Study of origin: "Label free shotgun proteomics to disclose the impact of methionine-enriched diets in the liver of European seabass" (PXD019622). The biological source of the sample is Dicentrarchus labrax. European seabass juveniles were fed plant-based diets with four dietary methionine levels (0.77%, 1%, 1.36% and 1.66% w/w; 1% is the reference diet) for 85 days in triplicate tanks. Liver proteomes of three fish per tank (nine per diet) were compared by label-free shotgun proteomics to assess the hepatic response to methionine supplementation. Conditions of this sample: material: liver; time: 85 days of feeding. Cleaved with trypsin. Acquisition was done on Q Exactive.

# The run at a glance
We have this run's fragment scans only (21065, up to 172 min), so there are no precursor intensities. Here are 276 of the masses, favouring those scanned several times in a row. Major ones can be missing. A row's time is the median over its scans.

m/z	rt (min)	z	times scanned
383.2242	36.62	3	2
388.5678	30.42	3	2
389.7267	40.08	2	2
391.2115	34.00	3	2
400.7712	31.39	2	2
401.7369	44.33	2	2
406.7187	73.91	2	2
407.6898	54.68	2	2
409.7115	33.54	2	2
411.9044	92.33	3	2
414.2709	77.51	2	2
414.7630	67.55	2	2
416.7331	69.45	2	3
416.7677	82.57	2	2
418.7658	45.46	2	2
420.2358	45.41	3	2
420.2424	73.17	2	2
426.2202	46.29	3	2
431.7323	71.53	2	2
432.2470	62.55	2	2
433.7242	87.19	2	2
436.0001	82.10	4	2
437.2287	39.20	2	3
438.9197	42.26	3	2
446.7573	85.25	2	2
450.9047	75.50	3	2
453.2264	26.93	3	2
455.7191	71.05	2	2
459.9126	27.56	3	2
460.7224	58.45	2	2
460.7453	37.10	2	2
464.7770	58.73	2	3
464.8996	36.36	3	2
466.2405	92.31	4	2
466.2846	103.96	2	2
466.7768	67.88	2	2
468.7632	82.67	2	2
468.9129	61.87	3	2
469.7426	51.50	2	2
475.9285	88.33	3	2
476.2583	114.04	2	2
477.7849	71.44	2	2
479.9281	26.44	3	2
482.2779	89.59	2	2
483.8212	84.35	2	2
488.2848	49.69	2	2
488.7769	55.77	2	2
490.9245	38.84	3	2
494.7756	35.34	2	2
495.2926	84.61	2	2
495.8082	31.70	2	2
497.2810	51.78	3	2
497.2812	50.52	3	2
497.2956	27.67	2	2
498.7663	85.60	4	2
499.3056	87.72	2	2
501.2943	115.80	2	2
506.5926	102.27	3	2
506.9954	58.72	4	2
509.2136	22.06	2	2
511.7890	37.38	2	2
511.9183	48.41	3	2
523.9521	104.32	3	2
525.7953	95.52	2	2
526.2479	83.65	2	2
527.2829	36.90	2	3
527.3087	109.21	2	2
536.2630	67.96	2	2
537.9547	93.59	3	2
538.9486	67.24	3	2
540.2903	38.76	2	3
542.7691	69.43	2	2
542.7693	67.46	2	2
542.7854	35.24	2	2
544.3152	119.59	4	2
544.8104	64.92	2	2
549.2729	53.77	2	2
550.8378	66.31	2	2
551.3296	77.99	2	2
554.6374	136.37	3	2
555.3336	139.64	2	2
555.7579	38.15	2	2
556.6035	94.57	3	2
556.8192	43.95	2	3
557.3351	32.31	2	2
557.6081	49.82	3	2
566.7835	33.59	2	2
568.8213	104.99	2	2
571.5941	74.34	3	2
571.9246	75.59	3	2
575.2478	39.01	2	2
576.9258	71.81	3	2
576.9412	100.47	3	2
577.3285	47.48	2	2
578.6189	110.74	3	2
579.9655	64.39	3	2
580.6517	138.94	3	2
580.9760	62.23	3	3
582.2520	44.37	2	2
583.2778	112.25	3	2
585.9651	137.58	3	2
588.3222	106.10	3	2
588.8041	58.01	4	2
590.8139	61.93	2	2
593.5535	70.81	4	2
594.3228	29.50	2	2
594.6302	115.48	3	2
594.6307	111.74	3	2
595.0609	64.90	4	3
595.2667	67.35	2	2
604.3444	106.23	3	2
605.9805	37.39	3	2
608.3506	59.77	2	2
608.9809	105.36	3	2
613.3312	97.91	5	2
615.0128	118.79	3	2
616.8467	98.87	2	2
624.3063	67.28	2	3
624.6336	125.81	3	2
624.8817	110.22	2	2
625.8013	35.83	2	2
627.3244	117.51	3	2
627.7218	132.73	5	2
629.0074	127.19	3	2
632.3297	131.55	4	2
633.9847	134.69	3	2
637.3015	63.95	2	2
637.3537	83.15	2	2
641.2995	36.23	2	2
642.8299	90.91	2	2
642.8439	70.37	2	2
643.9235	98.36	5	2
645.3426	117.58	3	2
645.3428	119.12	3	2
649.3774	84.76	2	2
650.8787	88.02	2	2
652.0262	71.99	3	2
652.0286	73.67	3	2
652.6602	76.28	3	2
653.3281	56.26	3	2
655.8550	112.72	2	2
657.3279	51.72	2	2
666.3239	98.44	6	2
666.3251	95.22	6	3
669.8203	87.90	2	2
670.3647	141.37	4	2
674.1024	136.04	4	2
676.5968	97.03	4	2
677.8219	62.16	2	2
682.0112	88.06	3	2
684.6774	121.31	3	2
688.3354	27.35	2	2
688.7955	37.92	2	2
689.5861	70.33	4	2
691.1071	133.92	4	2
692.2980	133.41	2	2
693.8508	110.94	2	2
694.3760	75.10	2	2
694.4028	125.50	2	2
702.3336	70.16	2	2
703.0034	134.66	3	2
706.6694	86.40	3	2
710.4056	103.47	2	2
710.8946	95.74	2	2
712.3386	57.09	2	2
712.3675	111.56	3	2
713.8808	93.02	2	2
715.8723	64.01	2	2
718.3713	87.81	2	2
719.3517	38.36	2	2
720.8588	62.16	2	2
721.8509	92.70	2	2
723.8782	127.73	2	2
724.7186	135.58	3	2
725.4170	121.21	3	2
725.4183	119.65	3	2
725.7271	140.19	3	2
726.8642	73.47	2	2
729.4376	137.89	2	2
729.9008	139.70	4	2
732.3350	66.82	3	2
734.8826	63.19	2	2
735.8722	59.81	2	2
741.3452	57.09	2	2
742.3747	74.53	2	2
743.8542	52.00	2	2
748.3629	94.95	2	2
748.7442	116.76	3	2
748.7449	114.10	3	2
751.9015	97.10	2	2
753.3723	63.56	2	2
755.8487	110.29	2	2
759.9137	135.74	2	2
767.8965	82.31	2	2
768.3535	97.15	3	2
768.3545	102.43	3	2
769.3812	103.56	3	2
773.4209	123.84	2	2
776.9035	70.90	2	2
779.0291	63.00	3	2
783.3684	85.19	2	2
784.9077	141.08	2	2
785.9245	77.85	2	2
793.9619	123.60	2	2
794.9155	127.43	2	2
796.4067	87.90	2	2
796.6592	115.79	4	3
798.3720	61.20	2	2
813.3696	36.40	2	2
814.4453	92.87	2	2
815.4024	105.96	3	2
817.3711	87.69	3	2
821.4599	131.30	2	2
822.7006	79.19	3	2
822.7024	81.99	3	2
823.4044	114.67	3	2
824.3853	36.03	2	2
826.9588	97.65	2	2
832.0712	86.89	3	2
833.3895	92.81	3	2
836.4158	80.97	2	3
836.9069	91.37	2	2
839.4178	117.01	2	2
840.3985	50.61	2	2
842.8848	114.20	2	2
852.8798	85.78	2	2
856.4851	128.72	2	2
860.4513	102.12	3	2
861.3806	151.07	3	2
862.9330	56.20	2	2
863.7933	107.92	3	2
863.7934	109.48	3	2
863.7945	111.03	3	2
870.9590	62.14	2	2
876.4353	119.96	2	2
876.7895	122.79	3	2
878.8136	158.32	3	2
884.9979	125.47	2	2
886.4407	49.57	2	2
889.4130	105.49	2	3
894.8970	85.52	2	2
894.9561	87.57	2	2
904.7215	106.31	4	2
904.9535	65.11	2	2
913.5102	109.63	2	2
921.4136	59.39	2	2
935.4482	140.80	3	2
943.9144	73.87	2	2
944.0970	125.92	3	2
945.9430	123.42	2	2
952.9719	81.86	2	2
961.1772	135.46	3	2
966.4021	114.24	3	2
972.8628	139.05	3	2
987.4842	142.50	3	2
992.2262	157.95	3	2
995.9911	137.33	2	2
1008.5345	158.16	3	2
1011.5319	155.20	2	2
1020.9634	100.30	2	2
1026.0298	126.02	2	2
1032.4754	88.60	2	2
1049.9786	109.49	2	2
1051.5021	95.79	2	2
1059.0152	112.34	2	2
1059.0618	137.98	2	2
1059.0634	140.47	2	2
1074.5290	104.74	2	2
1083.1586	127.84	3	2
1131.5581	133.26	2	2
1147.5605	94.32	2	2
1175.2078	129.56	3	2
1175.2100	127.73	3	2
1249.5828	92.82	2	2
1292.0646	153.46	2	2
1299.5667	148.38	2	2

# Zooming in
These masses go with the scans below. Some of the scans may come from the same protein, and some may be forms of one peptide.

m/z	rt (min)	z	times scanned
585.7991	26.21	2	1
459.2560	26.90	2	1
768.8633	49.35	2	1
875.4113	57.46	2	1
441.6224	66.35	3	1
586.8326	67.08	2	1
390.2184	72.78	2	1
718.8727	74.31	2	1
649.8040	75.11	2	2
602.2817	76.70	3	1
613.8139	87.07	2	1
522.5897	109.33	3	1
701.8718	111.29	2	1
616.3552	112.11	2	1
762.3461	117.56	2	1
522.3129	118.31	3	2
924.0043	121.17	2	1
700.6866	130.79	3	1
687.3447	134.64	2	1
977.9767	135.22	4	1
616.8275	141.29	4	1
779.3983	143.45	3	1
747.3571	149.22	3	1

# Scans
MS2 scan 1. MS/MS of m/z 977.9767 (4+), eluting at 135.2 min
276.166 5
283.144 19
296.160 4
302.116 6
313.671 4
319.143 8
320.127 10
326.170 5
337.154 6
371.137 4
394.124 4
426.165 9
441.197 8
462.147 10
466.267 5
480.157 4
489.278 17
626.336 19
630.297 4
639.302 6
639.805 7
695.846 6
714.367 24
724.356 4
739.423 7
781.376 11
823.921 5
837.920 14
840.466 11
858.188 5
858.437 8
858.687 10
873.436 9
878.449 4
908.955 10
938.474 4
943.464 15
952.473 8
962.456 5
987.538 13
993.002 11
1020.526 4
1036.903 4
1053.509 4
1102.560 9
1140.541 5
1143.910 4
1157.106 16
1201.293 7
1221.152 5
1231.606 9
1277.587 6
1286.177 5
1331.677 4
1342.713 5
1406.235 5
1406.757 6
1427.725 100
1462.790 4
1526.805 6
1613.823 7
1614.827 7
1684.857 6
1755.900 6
What each peak is: 296.160: PPT internal, 302.116: b_3-H2O, 313.671: y_6^2+, 320.127: b_3, 326.170: PVE internal, 441.197: PVED internal, 462.147: b_4-H2O, 466.267: PPTGI internal, 480.157: b_4, 489.278: y_5, 626.336: y_6, 714.367: y_13^2+, 739.423: y_7, 840.466: y_8, 878.449: y_17^2+, 987.538: y_9, 1020.526: y_20^2+, 1102.560: y_10, 1143.910: y_33^3+, 1231.606: y_11, 1427.725: y_13, 1526.805: y_14, 1613.823: y_15, 1614.827: y_15 isotope, 1684.857: y_16, 1755.900: y_17
Leading candidate: TMSC(cam)PPTGISEEELSHIGNIAASVPVEDFTIHGGLSR
Estimated confidence: 0.90
Source protein: 2-oxoglutarate dehydrogenase complex component E1 (OGDH, A0A8P4FZA4)

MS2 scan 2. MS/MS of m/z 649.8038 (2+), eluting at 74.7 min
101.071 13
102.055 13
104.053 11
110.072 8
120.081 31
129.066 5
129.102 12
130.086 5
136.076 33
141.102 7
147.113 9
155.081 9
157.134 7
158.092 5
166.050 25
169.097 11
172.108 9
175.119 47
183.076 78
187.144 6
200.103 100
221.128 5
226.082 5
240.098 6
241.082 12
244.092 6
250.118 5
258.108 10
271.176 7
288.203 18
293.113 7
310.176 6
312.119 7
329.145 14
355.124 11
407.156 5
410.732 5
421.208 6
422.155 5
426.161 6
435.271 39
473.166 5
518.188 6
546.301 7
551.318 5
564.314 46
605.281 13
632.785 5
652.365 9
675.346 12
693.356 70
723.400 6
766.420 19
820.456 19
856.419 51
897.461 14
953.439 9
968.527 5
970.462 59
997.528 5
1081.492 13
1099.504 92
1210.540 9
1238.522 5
What each peak is: 102.055: Imm-E, 158.092: y_1-NH3, 172.108: a_3, 175.119: y_1, 200.103: b_3, 240.098: AGE-H2O internal, 258.108: AGE internal, 329.145: b_4, 426.161: b_5-NH3, 605.281: y_12-H2O^2+, 856.419: y_8, 953.439: y_9-NH3, 970.462: y_9, 1081.492: y_10-H2O, 1099.504: y_10, 1210.540: y_12-NH3
Leading candidate: AAGENDAPSVPDR
Estimated confidence: 0.90
Source protein: SUMO specific peptidase 7b (LOC127378724, A0A8P4KN97)
Likely co-fragmented peptide: VNGRPLEMVEPATLQYK (3+, m/z 649.01): 147.113: y_1, 310.176: y_2, 551.318: y_4, 652.365: y_5, 723.400: y_6, 766.420: b_7, 820.456: y_7, 897.461: b_8

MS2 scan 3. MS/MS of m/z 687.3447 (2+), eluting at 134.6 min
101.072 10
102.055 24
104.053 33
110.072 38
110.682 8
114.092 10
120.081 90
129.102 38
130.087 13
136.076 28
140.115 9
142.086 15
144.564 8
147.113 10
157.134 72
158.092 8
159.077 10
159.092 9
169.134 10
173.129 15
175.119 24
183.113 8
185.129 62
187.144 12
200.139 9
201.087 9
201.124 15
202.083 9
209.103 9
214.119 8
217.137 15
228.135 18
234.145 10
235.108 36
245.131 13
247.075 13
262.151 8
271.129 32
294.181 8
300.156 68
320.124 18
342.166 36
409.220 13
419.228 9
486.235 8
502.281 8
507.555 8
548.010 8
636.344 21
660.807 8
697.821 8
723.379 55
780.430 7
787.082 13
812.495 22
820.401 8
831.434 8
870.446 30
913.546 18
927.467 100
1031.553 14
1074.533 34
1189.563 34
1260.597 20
What each peak is: 120.081: Imm-F, 157.134: a_2, 158.092: y_1-NH3, 175.119: y_1, 185.129: b_2, 200.139: NL-CO internal, 202.083: SN internal, 228.135: NL internal, 235.108: FS internal, 262.151: y_2, 300.156: b_3, 320.124: DFG internal, 409.220: y_3, 486.235: b_5-H2O, 636.344: y_5, 723.379: y_6, 870.446: y_7, 927.467: y_8, 1074.533: y_9, 1189.563: y_10, 1260.597: y_11
Leading candidate: IADFGFSNLFSR
Estimated confidence: 0.99
Source protein: non-specific serine/threonine protein kinase (A0A8C4DGA8)

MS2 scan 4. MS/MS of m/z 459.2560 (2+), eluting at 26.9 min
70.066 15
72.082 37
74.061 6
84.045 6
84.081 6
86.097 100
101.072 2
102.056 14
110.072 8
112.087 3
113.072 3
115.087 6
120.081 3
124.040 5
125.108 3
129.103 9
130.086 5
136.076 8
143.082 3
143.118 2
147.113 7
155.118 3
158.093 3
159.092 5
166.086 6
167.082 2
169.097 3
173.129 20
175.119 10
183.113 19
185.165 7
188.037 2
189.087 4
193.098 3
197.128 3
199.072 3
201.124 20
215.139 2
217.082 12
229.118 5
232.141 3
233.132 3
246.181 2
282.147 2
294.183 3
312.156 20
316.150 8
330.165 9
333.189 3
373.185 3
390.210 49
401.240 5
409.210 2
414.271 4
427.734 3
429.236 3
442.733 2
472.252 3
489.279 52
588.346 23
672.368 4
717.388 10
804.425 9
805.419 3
What each peak is: 72.082: Imm-V, 74.061: Imm-T, 84.045: Imm-E-H2O, 86.097: Imm-L/I, 102.056: Imm-E, 112.087: Imm-R-NH3, 158.093: y_1-NH3, 173.129: a_2, 175.119: y_1, 183.113: b_2-H2O, 189.087: SE-CO internal, 199.072: SE-H2O internal, 201.124: b_2, 217.082: SE internal, 229.118: EV internal, 232.141: y_2, 312.156: b_3-H2O, 316.150: SEV internal, 330.165: b_3, 333.189: y_3, 373.185: y_4-NH3, 390.210: y_4, 401.240: a_4, 429.236: b_4, 472.252: y_5-NH3, 489.279: y_5, 588.346: y_6, 717.388: y_7, 804.425: y_8
Leading candidate: LSEVVGTGR
Estimated confidence: 0.99
Source protein: Dihydrolipoamide acetyltransferase component of pyruvate dehydrogenase complex (dbt, A0A8C4DXP5)

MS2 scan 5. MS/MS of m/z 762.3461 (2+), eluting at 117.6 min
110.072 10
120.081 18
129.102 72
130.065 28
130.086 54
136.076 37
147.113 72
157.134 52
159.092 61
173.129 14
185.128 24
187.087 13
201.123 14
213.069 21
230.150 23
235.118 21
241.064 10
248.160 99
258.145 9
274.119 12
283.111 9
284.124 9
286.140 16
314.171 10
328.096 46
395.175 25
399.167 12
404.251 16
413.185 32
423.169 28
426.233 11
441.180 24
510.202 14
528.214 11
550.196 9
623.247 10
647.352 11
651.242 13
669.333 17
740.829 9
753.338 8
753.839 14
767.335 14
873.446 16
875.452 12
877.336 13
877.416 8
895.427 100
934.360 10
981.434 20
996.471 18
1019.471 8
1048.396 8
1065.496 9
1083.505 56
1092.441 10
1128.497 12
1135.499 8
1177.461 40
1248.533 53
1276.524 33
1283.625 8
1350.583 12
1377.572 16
What each peak is: -
Leading candidate: no peptide assigned

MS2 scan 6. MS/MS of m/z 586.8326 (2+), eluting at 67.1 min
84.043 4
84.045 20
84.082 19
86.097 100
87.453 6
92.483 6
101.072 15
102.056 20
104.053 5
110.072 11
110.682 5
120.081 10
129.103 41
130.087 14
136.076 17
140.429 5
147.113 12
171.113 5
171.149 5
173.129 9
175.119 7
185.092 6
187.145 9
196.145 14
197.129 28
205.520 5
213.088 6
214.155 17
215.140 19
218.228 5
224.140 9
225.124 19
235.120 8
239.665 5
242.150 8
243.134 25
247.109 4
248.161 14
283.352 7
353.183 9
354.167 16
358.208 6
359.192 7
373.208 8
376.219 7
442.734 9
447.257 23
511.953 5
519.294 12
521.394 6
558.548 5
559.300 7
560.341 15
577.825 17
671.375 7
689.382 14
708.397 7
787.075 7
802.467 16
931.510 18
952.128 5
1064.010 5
What each peak is: 84.045: Imm-E-H2O, 84.082: Imm-K-NH3, 86.097: Imm-L/I, 101.072: a_1, 102.056: Imm-E, 129.103: y_1-H2O, 130.087: y_1-NH3, 147.113: y_1, 214.155: a_2, 215.140: LE-CO internal, 224.140: b_2-H2O, 225.124: b_2-NH3, 242.150: b_2, 243.134: LE internal, 248.161: y_2, 353.183: b_3-H2O, 354.167: b_3-NH3, 358.208: y_3-H2O, 359.192: y_3-NH3, 376.219: y_3, 447.257: y_4, 560.341: y_5, 577.825: prec-H2O^2+, 671.375: y_6-H2O, 689.382: y_6, 708.397: b_6-H2O, 802.467: y_7, 931.510: y_8
Leading candidate: QLELELAQTK
Estimated confidence: 0.99
Source protein: RAB GTPase activating protein 1 like (rabgap1l, A0A8C4HLA5)

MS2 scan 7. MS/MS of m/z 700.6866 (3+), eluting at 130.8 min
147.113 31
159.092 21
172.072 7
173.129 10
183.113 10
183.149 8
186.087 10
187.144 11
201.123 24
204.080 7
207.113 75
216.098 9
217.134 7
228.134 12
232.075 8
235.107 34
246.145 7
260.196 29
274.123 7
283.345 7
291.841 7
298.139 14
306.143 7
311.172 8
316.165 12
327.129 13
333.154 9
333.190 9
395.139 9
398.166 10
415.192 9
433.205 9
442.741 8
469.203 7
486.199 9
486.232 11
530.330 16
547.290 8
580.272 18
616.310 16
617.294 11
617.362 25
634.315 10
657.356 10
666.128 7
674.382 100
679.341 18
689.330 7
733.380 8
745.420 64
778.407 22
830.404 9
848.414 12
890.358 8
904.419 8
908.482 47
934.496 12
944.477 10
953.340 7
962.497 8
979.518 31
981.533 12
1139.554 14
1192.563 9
What each peak is: 147.113: y_1, 172.072: GN internal, 186.087: AN internal, 204.080: C(cam)A-CO internal, 207.113: a_2, 216.098: NT internal, 232.075: C(cam)A internal, 235.107: b_2, 260.196: y_2, 274.123: IC(cam) internal, 306.143: b_3, 333.154: FAN internal, 395.139: C(cam)AY internal, 530.330: y_5, 616.310: b_6-H2O, 617.294: b_6-NH3, 617.362: y_6, 634.315: b_6, 657.356: y_7-NH3, 674.382: y_7, 733.380: b_7, 745.420: y_8, 830.404: b_8-H2O, 848.414: b_8, 908.482: y_9, 944.477: b_9-NH3, 962.497: y_10-NH3, 979.518: y_10, 1139.554: y_11, 1192.563: b_11
Leading candidate: SFANTLVDIC(cam)AYAGSGNVLK
Estimated confidence: 0.99
Source protein: 26S proteasome non-ATPase regulatory subunit 2 (A0A8C4GVS0)

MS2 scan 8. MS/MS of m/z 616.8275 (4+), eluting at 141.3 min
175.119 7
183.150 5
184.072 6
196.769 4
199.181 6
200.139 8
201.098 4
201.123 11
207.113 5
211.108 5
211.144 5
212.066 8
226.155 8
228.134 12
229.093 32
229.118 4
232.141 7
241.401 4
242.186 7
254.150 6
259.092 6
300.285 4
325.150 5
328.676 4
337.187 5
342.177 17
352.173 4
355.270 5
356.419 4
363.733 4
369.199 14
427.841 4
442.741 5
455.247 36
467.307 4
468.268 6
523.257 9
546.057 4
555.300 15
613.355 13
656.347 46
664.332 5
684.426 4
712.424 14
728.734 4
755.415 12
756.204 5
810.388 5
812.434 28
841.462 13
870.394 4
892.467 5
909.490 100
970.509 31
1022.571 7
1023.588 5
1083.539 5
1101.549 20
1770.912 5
What each peak is: 175.119: y_1, 183.150: LP-CO internal, 200.139: LN-CO internal, 201.098: NN-CO internal, 201.123: VT internal, 211.108: EV-H2O internal, 211.144: LP internal, 228.134: LN internal, 229.093: NN internal, 229.118: EV internal, 232.141: y_2, 242.186: b_2, 254.150: PGV internal, 259.092: EE internal, 328.676: y_6^2+, 342.177: LNN internal, 352.173: y_3-NH3, 355.270: b_3, 369.199: y_3, 455.247: y_9^2+, 468.268: y_4, 555.300: y_5, 613.355: b_5, 656.347: y_6, 684.426: a_6, 712.424: b_6, 755.415: y_7, 812.434: y_8, 841.462: b_7, 892.467: y_9-NH3, 909.490: y_9, 970.509: b_8, 1022.571: y_10, 1083.539: b_9-H2O, 1101.549: b_9
Leading candidate: KLIEEVEEMLNNLPGVTSVHGR
Estimated confidence: 0.99
Source protein: 26S proteasome non-ATPase regulatory subunit 13 (psmd13, A0A8P4KGT8)

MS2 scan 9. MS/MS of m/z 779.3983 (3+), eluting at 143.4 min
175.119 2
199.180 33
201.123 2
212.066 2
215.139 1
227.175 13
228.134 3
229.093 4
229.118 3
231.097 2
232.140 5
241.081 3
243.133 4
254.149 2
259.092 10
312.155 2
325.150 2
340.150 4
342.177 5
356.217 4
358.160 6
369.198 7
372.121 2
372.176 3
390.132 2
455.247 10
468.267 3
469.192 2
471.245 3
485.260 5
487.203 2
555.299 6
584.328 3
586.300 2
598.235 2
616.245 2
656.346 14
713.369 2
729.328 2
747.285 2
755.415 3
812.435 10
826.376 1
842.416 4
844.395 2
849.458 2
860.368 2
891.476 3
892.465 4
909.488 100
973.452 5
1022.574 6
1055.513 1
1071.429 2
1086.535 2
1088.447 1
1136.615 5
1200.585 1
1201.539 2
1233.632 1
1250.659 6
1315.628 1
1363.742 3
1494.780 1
Against scan 8, the neutral mass is about 128.11 Da lighter. Recurring here: that scan's y_4, y_5, y_6, y_7, y_8, y_9, y_9^2+ and y_10. Moved by the same mass: scan 8's b_5 to 485.260 (b_4 here), b_6 to 584.328 (b_5 here), b_7 to 713.369 (b_6 here), b_8 to 842.416 (b_7 here), b_9 to 973.452 (b_8 here).
What each peak is: 175.119: y_1, 199.180: a_2, 201.123: VT internal, 215.139: IE-CO internal, 227.175: b_2, 228.134: LN internal, 229.093: NN internal, 229.118: EV internal, 231.097: EE-CO internal, 232.140: y_2, 241.081: EE-H2O internal, 243.133: IE internal, 254.149: PGV internal, 259.092: EE internal, 340.150: EEV-H2O internal, 342.177: LNN internal, 356.217: b_3, 358.160: EEV internal, 369.198: y_3, 372.121: EEM-H2O internal, 372.176: IEE internal, 390.132: EEM internal, 455.247: y_9^2+, 468.267: y_4, 471.245: IEEV internal, 485.260: b_4, 487.203: EEVE internal, 555.299: y_5, 584.328: b_5, 656.346: y_6, 713.369: b_6, 755.415: y_7, 812.435: y_8, 842.416: b_7, 891.476: y_9-H2O, 892.465: y_9-NH3, 909.488: y_9, 973.452: b_8, 1022.574: y_10, 1055.513: y_19^2+, 1086.535: b_9, 1136.615: y_11, 1200.585: b_10, 1233.632: y_12-NH3, 1250.659: y_12, 1363.742: y_13, 1494.780: y_14
Leading candidate: LIEEVEEMLNNLPGVTSVHGR
Estimated confidence: 0.99
Source protein: 26S proteasome non-ATPase regulatory subunit 13 (psmd13, A0A8P4KGT8)

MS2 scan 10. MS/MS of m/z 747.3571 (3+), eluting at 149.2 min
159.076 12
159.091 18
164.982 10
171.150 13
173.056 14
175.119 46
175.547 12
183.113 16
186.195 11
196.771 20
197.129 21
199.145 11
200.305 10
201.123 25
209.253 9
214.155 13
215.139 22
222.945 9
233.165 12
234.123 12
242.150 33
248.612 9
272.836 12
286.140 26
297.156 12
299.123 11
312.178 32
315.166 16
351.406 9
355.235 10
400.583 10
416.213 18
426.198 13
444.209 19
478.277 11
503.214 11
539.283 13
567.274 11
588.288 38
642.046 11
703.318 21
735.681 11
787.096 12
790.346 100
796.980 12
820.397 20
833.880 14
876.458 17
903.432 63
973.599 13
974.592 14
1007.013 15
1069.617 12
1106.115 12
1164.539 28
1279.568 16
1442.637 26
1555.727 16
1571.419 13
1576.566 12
What each peak is: 159.076: b_2, 173.056: GD internal, 175.119: y_1, 183.113: IS-H2O internal, 201.123: IS internal, 214.155: IQ-CO internal, 242.150: IQ internal, 286.140: DGL internal, 312.178: y_2, 355.235: LIQ internal, 416.213: a_5, 426.198: b_5-H2O, 444.209: b_5, 539.283: b_6-H2O, 588.288: y_4, 703.318: y_5, 790.346: y_6, 833.880: y_13-NH3^2+, 903.432: y_7, 1164.539: y_9, 1279.568: y_10, 1442.637: y_11, 1555.727: y_12
Leading candidate: TGDGLIQLYDNFISDFEHR
Estimated confidence: 0.99
Source protein: 26S proteasome non-ATPase regulatory subunit 13 (psmd13, A0A8P4KGT8)

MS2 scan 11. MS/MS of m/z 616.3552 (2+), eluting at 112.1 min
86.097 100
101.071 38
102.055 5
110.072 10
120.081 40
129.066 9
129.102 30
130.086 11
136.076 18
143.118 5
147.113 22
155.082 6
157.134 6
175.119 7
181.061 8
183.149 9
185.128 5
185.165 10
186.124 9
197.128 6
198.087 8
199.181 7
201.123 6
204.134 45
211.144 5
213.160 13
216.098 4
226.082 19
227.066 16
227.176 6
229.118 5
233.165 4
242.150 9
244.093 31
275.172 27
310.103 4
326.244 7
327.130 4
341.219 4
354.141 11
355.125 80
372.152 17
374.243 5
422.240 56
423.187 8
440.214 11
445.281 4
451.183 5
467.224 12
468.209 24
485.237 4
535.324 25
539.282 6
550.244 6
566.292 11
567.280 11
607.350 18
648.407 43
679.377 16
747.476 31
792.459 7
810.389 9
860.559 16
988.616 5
What each peak is: 86.097: Imm-L/I, 101.071: a_1, 120.081: Imm-F, 129.066: AG internal, 129.102: y_1-H2O, 130.086: y_1-NH3, 147.113: y_1, 185.165: LV-CO internal, 186.124: y_2-H2O, 199.181: LI-CO internal, 204.134: y_2, 213.160: LV internal, 216.098: a_2, 226.082: b_2-H2O, 227.066: b_2-NH3, 227.176: LI internal, 242.150: QL internal, 244.093: b_2, 275.172: y_3, 326.244: LVL internal, 341.219: QLV internal, 354.141: b_3-H2O, 355.125: b_3-NH3, 372.152: b_3, 374.243: y_7^2+, 422.240: y_4, 445.281: LIFA internal, 467.224: b_4-H2O, 468.209: b_4-NH3, 485.237: b_4, 535.324: y_5, 566.292: b_5-H2O, 567.280: b_5-NH3, 607.350: prec-H2O^2+, 648.407: y_6, 679.377: b_6-H2O, 747.476: y_7, 792.459: b_7-H2O, 860.559: y_8, 988.616: y_9
Leading candidate: QDQLVLIFAGK
Estimated confidence: 0.99
Source protein: Ubiquilin-4 (LOC127358252, A0A8P4KMI7)

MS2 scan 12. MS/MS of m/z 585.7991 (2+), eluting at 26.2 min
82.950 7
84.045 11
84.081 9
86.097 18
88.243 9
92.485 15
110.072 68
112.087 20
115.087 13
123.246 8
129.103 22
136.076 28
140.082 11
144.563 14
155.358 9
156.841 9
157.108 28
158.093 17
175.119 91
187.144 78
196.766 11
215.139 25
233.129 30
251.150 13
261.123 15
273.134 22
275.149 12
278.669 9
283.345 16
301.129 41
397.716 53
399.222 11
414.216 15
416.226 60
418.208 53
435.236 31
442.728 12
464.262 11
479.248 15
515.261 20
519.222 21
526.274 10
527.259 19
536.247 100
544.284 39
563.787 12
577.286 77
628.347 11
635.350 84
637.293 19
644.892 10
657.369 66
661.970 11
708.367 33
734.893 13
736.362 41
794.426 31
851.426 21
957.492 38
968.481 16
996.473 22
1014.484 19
What each peak is: 112.087: Imm-R-NH3, 136.076: Imm-Y, 157.108: y_1-H2O, 158.093: y_1-NH3, 175.119: y_1, 418.208: y_3-NH3, 435.236: y_3, 519.222: b_4-NH3, 536.247: b_4, 577.286: prec-NH3^2+, 635.350: y_5, 637.293: b_5, 708.367: a_6, 736.362: b_6, 851.426: y_7, 968.481: a_8, 996.473: b_8, 1014.484: y_8
Leading candidate: RYTDTVPYR
Estimated confidence: 0.99
Source protein: 7-dehydrocholesterol reductase (dhcr7, A0A8C4EA42)
Likely co-fragmented peptide: TIYHLQPSGR (2+, m/z 586.31): 215.139: b_2, 416.226: y_4, 515.261: b_4, 544.284: y_5, 628.347: b_5, 657.369: y_6, 794.426: y_7, 957.492: y_8

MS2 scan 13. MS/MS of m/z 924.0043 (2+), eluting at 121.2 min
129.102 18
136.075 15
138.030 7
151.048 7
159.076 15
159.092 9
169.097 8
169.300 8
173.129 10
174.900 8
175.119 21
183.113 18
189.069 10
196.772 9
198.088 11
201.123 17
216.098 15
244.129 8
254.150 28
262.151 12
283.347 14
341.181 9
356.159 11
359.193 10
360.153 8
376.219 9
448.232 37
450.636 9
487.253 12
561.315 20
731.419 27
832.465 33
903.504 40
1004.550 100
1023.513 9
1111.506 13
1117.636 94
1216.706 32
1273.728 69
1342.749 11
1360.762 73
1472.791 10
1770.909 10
What each peak is: 159.076: SA internal, 159.092: Imm-W, 173.129: a_2, 175.119: y_1, 183.113: b_2-H2O, 198.088: SQ-H2O internal, 201.123: b_2, 216.098: SQ internal, 244.129: SGV internal, 254.150: b_3-H2O, 262.151: y_2, 341.181: b_4-H2O, 359.193: b_4, 360.153: SQSG internal, 448.232: y_3, 487.253: b_5, 561.315: y_4, 731.419: y_6, 832.465: y_7, 903.504: y_8, 1004.550: y_9, 1117.636: y_10, 1216.706: y_11, 1273.728: y_12, 1342.749: y_13-H2O, 1360.762: y_13
Leading candidate: LSASQSGVLTATGLIWSR
Estimated confidence: 0.99
Source protein: Mitochondrial pyruvate carrier (A0A8C4F692)

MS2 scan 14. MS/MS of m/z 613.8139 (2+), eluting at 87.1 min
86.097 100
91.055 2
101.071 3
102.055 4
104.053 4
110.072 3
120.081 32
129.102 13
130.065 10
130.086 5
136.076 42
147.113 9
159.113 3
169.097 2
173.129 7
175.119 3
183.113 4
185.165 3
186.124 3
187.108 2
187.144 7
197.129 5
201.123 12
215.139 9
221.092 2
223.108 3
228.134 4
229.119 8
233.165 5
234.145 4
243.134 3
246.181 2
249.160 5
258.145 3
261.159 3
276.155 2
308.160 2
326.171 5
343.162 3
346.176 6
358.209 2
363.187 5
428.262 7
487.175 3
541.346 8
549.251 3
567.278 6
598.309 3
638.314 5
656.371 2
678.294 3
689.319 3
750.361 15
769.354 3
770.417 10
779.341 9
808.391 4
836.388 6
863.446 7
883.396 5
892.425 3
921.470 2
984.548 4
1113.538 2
What each peak is: 86.097: Imm-L/I, 129.102: y_1-H2O, 130.086: y_1-NH3, 136.076: Imm-Y, 147.113: y_1, 173.129: a_2, 183.113: b_2-H2O, 201.123: b_2, 246.181: y_2, 346.176: b_3-H2O, 750.361: y_6, 863.446: y_7, 1113.538: y_9
Leading candidate: LSYLGC(cam)TWVK
Estimated confidence: 0.99
Source protein: RAB GTPase activating protein 1 like (rabgap1l, A0A8C4HLA5)

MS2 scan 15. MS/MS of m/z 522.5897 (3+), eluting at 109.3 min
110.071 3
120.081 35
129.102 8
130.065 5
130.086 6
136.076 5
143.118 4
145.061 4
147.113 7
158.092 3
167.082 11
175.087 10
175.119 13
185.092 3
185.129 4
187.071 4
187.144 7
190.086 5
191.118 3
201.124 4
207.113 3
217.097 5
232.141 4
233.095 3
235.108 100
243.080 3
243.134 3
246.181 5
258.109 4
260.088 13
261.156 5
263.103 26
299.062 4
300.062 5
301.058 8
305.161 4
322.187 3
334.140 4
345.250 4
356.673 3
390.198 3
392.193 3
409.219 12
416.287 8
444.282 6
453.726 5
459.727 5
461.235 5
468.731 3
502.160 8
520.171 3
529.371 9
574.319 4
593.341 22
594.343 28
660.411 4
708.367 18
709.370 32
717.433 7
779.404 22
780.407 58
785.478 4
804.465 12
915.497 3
What each peak is: 129.102: y_1-H2O, 130.086: y_1-NH3, 147.113: y_1, 233.095: a_2, 243.080: b_2-H2O, 246.181: y_2, 345.250: y_3, 416.287: y_4, 502.160: b_5-H2O, 520.171: b_5, 529.371: y_5, 660.411: y_6, 717.433: y_7, 804.465: y_8, 915.497: y_9-H2O
Leading candidate: EMSGDLESGMLAVVK
Estimated confidence: 0.90
Source protein: Annexin (anxa11a, A0A8C4GN54)
Likely co-fragmented peptide: DFADALSFR (2+, m/z 521.25): 175.119: y_1, 263.103: b_2, 322.187: y_2, 334.140: b_3, 409.219: y_3, 593.341: y_5, 708.367: y_6, 779.404: y_7

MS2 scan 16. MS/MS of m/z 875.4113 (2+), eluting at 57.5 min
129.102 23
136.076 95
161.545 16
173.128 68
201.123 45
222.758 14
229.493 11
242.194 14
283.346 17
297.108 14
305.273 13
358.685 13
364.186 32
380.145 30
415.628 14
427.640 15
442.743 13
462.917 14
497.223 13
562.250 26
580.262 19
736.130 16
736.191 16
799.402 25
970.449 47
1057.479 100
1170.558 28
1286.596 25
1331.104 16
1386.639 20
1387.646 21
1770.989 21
What each peak is: 129.102: y_1-H2O, 136.076: Imm-Y, 173.128: a_2, 201.123: b_2, 364.186: b_3, 380.145: YTD internal, 562.250: b_5-H2O, 580.262: b_5, 970.449: y_9, 1057.479: y_10, 1170.558: y_11, 1386.639: y_13, 1387.646: y_13 isotope
Leading candidate: SLYTDISGDTSGDYKK
Estimated confidence: 0.90
Source protein: Annexin (anxa11a, A0A8C4GN54)

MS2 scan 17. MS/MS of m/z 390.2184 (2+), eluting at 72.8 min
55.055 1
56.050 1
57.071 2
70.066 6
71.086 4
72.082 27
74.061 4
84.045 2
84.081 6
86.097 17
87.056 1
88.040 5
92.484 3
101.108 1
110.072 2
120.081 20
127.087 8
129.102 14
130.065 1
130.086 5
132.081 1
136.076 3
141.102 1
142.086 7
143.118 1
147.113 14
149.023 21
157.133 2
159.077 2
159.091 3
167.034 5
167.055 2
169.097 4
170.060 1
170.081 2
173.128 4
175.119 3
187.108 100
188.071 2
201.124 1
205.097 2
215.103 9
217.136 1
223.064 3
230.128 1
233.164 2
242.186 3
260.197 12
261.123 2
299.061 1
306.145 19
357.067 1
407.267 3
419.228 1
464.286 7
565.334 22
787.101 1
What each peak is: 72.082: Imm-V, 74.061: Imm-T, 84.081: Imm-K-NH3, 86.097: Imm-L/I, 88.040: a_1, 101.108: Imm-K, 120.081: Imm-F, 129.102: y_1-H2O, 130.086: y_1-NH3, 147.113: y_1, 159.077: TG internal, 173.128: VT-CO internal, 187.108: a_2, 201.124: VT internal, 205.097: GF internal, 215.103: b_2, 242.186: y_2-H2O, 260.197: y_2, 306.145: TGF internal, 407.267: y_3, 419.228: TGFL internal, 464.286: y_4, 565.334: y_5
Leading candidate: DVTGFLK
Estimated confidence: 0.98
Source protein: 26S proteasome non-ATPase regulatory subunit 13 (psmd13, A0A8P4KGT8)

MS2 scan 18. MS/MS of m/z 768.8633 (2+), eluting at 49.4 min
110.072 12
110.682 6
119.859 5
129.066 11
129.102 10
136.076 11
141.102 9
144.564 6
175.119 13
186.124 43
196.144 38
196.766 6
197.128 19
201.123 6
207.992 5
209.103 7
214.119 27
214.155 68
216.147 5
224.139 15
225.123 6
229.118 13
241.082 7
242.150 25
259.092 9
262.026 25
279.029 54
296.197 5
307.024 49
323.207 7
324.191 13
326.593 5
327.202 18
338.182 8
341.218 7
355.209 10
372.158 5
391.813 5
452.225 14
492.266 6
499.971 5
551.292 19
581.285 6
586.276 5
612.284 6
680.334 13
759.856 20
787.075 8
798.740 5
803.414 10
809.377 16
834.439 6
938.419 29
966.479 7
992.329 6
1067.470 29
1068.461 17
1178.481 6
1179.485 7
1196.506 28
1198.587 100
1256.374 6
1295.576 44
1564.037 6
What each peak is: 136.076: Imm-Y, 175.119: y_1, 186.124: VN-CO internal, 201.123: VE-CO internal, 214.119: VN internal, 214.155: a_2, 224.139: b_2-H2O, 225.123: b_2-NH3, 229.118: VE internal, 241.082: EE-H2O internal, 242.150: b_2, 259.092: EE internal, 323.207: b_3-H2O, 324.191: b_3-NH3, 338.182: y_2, 341.218: b_3, 452.225: y_3, 551.292: y_4, 680.334: y_5, 759.856: prec-H2O^2+, 809.377: y_6, 938.419: y_7, 1067.470: y_8, 1179.485: y_9-NH3, 1196.506: y_9, 1295.576: y_10
Leading candidate: QIVEEEEEVNYR
Estimated confidence: 0.99
Source protein: iodotyrosine deiodinase (iyd, A0A8C4E0C5)

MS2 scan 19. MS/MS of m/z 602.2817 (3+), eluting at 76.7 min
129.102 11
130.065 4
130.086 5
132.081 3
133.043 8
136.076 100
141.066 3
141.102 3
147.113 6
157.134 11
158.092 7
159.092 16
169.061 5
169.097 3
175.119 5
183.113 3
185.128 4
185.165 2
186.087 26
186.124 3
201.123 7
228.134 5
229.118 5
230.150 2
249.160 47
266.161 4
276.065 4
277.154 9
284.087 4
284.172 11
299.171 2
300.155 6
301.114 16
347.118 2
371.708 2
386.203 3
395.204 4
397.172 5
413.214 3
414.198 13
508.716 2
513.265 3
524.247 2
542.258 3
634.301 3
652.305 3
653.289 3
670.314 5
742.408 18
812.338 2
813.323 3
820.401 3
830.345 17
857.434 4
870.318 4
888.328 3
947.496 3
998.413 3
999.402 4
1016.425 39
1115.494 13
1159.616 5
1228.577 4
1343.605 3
What each peak is: 129.102: y_1-H2O, 130.086: y_1-NH3, 133.043: Imm-C(cam), 136.076: Imm-Y, 147.113: y_1, 158.092: NA-CO internal, 159.092: Imm-W, 186.087: NA internal, 201.123: DL-CO internal, 228.134: LN internal, 229.118: DL internal, 249.160: a_2, 266.161: y_2-H2O, 277.154: b_2, 284.172: y_2, 299.171: LNA internal, 300.155: ADL internal, 301.114: NAD internal, 347.118: WC(cam) internal, 395.204: y_3-H2O, 413.214: y_3, 414.198: LNAD internal, 508.716: y_7^2+, 524.247: y_4-H2O, 542.258: y_4, 652.305: y_5-H2O, 653.289: y_5-NH3, 670.314: y_5, 812.338: y_6-H2O, 813.323: y_6-NH3, 830.345: y_6, 998.413: y_7-H2O, 999.402: y_7-NH3, 1016.425: y_7, 1115.494: y_8, 1228.577: y_9, 1343.605: y_10
Leading candidate: YLNADLVWC(cam)QEEHK
Estimated confidence: 0.99
Source protein: 2-oxoglutarate dehydrogenase complex component E1 (OGDH, A0A8P4FZA4)

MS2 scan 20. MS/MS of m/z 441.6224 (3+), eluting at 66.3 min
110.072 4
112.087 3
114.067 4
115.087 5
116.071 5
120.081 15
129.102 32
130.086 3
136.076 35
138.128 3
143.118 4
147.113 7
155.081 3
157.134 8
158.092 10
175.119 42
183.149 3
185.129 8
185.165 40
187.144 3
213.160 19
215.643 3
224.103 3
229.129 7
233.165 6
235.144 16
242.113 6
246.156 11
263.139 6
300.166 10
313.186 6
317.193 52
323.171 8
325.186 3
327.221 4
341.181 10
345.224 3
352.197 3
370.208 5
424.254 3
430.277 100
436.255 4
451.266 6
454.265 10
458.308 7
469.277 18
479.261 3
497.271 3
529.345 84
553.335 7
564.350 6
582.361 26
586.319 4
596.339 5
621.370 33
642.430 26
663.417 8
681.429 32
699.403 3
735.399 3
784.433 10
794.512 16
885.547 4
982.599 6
What each peak is: 112.087: Imm-R-NH3, 155.081: PG internal, 157.134: LA-CO internal, 158.092: y_1-NH3, 175.119: y_1, 185.129: LA internal, 185.165: a_2, 213.160: b_2, 215.643: y_4^2+, 224.103: PGS-H2O internal, 229.129: y_2-NH3, 242.113: PGS internal, 246.156: y_2, 300.166: y_3-NH3, 317.193: y_3, 341.181: PGSV internal, 370.208: KPGS internal, 430.277: y_4, 454.265: PGSVL internal, 529.345: y_5, 553.335: PGSVLV internal, 564.350: b_6-H2O, 582.361: b_6, 642.430: y_6, 663.417: b_7-H2O, 681.429: b_7, 794.512: b_8, 885.547: y_9, 982.599: y_10
Leading candidate: LVKPGSVLVLAAR
Estimated confidence: 0.99
Source protein: Sepiapterin reductase (A0A8C4FCE9)

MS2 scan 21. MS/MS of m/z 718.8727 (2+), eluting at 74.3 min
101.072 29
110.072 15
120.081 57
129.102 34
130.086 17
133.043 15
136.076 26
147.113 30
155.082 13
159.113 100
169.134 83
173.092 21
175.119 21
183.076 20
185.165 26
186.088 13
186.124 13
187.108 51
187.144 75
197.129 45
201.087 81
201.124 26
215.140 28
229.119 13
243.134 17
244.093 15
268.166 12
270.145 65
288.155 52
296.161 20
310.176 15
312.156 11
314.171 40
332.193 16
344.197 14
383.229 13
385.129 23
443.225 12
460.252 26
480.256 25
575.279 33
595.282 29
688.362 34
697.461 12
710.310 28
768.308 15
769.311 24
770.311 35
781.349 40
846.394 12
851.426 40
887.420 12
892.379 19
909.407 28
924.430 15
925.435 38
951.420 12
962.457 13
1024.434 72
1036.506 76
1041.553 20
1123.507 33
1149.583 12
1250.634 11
What each peak is: 101.072: Imm-Q, 129.102: y_1-H2O, 130.086: y_1-NH3, 136.076: Imm-Y, 147.113: y_1, 159.113: a_2, 187.108: b_2, 270.145: b_3-H2O, 288.155: b_3, 332.193: y_3, 383.229: b_4-H2O, 443.225: y_4-NH3, 460.252: y_4, 575.279: y_5, 688.362: y_6, 851.426: y_7, 962.457: y_8-NH3, 1036.506: y_9, 1149.583: y_10, 1250.634: y_11
Leading candidate: SVTLGQYLDQGQK
Estimated confidence: 0.99
Source protein: Uncharacterized protein (A0A8P4GRV6)
Likely co-fragmented peptide: EALVDQADDFTGR (2+, m/z 718.84): 175.119: y_1, 201.087: b_2, 314.171: b_3, 480.256: y_4, 595.282: y_5, 710.310: y_6, 781.349: y_7, 909.407: y_8, 1024.434: y_9, 1123.507: y_10

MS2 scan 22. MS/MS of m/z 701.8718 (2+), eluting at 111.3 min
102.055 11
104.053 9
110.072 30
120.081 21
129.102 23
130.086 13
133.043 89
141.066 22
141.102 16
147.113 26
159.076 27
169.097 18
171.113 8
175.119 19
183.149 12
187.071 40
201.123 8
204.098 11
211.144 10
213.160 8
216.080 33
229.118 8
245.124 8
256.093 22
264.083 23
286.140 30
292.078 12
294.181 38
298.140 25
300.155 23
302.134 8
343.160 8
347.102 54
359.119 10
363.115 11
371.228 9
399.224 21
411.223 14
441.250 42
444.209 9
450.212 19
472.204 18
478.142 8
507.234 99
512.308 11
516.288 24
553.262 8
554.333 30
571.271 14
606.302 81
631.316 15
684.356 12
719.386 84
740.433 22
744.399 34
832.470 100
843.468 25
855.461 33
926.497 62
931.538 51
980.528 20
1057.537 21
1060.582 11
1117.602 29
What each peak is: 102.055: Imm-E, 104.053: Imm-M, 175.119: y_1, 245.124: y_2-NH3, 286.140: b_3, 300.155: IGE internal, 343.160: b_4, 399.224: IGEV internal, 444.209: a_5, 450.212: y_4, 472.204: b_5, 507.234: y_5, 553.262: b_6-H2O, 571.271: b_6, 606.302: y_6, 684.356: b_7, 719.386: y_7, 832.470: y_8, 931.538: y_9, 1060.582: y_10, 1117.602: y_11
Leading candidate: GDIGEVLLVGGMSR
Estimated confidence: 0.99
Source protein: Stress-70 protein, mitochondrial (hspa9, A0A8C4HGC6)
Likely co-fragmented peptide: GEC(cam)MADSVLFFK (2+, m/z 702.32): 147.113: y_1, 187.071: b_2, 294.181: y_2, 347.102: b_3, 441.250: y_3, 478.142: b_4, 554.333: y_4, 740.433: y_6, 855.461: y_7, 926.497: y_8, 1057.537: y_9

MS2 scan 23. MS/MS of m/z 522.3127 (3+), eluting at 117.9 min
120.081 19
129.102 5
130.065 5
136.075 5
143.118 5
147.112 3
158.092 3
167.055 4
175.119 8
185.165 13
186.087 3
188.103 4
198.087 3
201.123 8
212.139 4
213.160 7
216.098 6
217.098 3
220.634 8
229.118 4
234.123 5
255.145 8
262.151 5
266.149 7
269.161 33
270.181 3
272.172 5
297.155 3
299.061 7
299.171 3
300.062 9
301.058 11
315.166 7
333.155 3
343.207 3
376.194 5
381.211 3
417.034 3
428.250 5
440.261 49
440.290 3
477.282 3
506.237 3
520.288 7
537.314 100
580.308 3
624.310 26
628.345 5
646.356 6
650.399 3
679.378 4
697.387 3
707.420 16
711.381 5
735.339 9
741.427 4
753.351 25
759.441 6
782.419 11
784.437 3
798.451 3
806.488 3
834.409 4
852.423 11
What each peak is: 120.081: Imm-F, 158.092: y_1-NH3, 175.119: y_1, 185.165: a_2, 186.087: GQ internal, 213.160: b_2, 220.634: y_4^2+, 255.145: y_2-NH3, 266.149: PPA internal, 269.161: y_5^2+, 270.181: b_3, 272.172: y_2, 299.171: LGQ internal, 333.155: GQF internal, 343.207: y_3, 381.211: b_4-NH3, 440.261: y_4, 520.288: y_5-NH3, 537.314: y_5, 628.345: b_6-H2O, 646.356: b_6, 650.399: y_6, 707.420: y_7, 741.427: b_7-H2O, 759.441: b_7, 806.488: y_8
Leading candidate: VLGQFTLVGIPPAPR
Estimated confidence: 0.99
Source protein: Stress-70 protein, mitochondrial (hspa9, A0A8C4HGC6)
Likely co-fragmented peptide: NTVLSTVVETFNSR (3+, m/z 522.94): 216.098: b_2, 262.151: y_2, 315.166: b_3, 376.194: y_3, 428.250: b_4, 624.310: y_5, 753.351: y_6, 852.423: y_7

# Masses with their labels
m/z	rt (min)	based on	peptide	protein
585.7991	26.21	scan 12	RYTDTVPYR	dhcr7
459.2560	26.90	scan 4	LSEVVGTGR	dbt
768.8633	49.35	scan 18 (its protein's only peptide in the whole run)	QIVEEEEEVNYR	iyd (rests on one peptide)
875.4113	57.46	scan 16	SLYTDISGDTSGDYKK	anxa11a
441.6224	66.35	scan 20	LVKPGSVLVLAAR	Sepiapterin reductase (A0A8C4FCE9)
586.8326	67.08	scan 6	QLELELAQTK	rabgap1l
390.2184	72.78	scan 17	DVTGFLK	psmd13
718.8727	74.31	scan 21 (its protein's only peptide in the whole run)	SVTLGQYLDQGQK	Uncharacterized protein (A0A8P4GRV6) (rests on one peptide)
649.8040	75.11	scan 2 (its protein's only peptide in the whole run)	AAGENDAPSVPDR	SUMO specific peptidase 7b (A0A8P4KN97) (rests on one peptide)
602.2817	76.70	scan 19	YLNADLVWC(cam)QEEHK	OGDH
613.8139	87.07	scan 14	LSYLGC(cam)TWVK	rabgap1l
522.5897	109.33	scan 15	EMSGDLESGMLAVVK	anxa11a
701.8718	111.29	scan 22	GDIGEVLLVGGMSR	hspa9
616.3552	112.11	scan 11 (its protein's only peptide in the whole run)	QDQLVLIFAGK	Ubiquilin-4 (A0A8P4KMI7) (rests on one peptide)
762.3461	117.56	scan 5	unknown	-
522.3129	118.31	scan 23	VLGQFTLVGIPPAPR	hspa9
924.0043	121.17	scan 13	LSASQSGVLTATGLIWSR	Mitochondrial pyruvate carrier (A0A8C4F692)
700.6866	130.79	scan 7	SFANTLVDIC(cam)AYAGSGNVLK	26S proteasome non-ATPase regulatory subunit 2 (A0A8C4GVS0)
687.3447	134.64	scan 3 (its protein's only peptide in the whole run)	IADFGFSNLFSR	non-specific serine/threonine protein kinase (A0A8C4DGA8) (rests on one peptide)
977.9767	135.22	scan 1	TMSC(cam)PPTGISEEELSHIGNIAASVPVEDFTIHGGLSR	OGDH
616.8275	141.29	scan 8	KLIEEVEEMLNNLPGVTSVHGR	psmd13
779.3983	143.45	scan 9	LIEEVEEMLNNLPGVTSVHGR	psmd13
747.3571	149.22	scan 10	TGDGLIQLYDNFISDFEHR	psmd13

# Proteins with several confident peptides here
- Scans 1 and 19: 2 peptides of 2-oxoglutarate dehydrogenase complex component E1 (OGDH, A0A8P4FZA4). These scans cover residues 623-659 and 969-982 of its 1044 residues.
- Scans 6 and 14: 2 peptides of RAB GTPase activating protein 1 like (rabgap1l, A0A8C4HLA5). These scans cover residues 74-83 and 926-935 of its 997 residues.
- Scans 8, 9, 10 and 17: 4 peptides of 26S proteasome non-ATPase regulatory subunit 13 (psmd13, A0A8P4KGT8). These scans cover residues 3-9, 54-72 and 135-156 of its 378 residues.
- Scans 15 and 16: 2 peptides of Annexin (anxa11a, A0A8C4GN54). These scans cover residues 478-492 and 545-560 of its 570 residues.
- Scans 22 and 23: 2 peptides of Stress-70 protein, mitochondrial (hspa9, A0A8C4HGC6). These scans cover residues 378-391 and 499-513 of its 685 residues.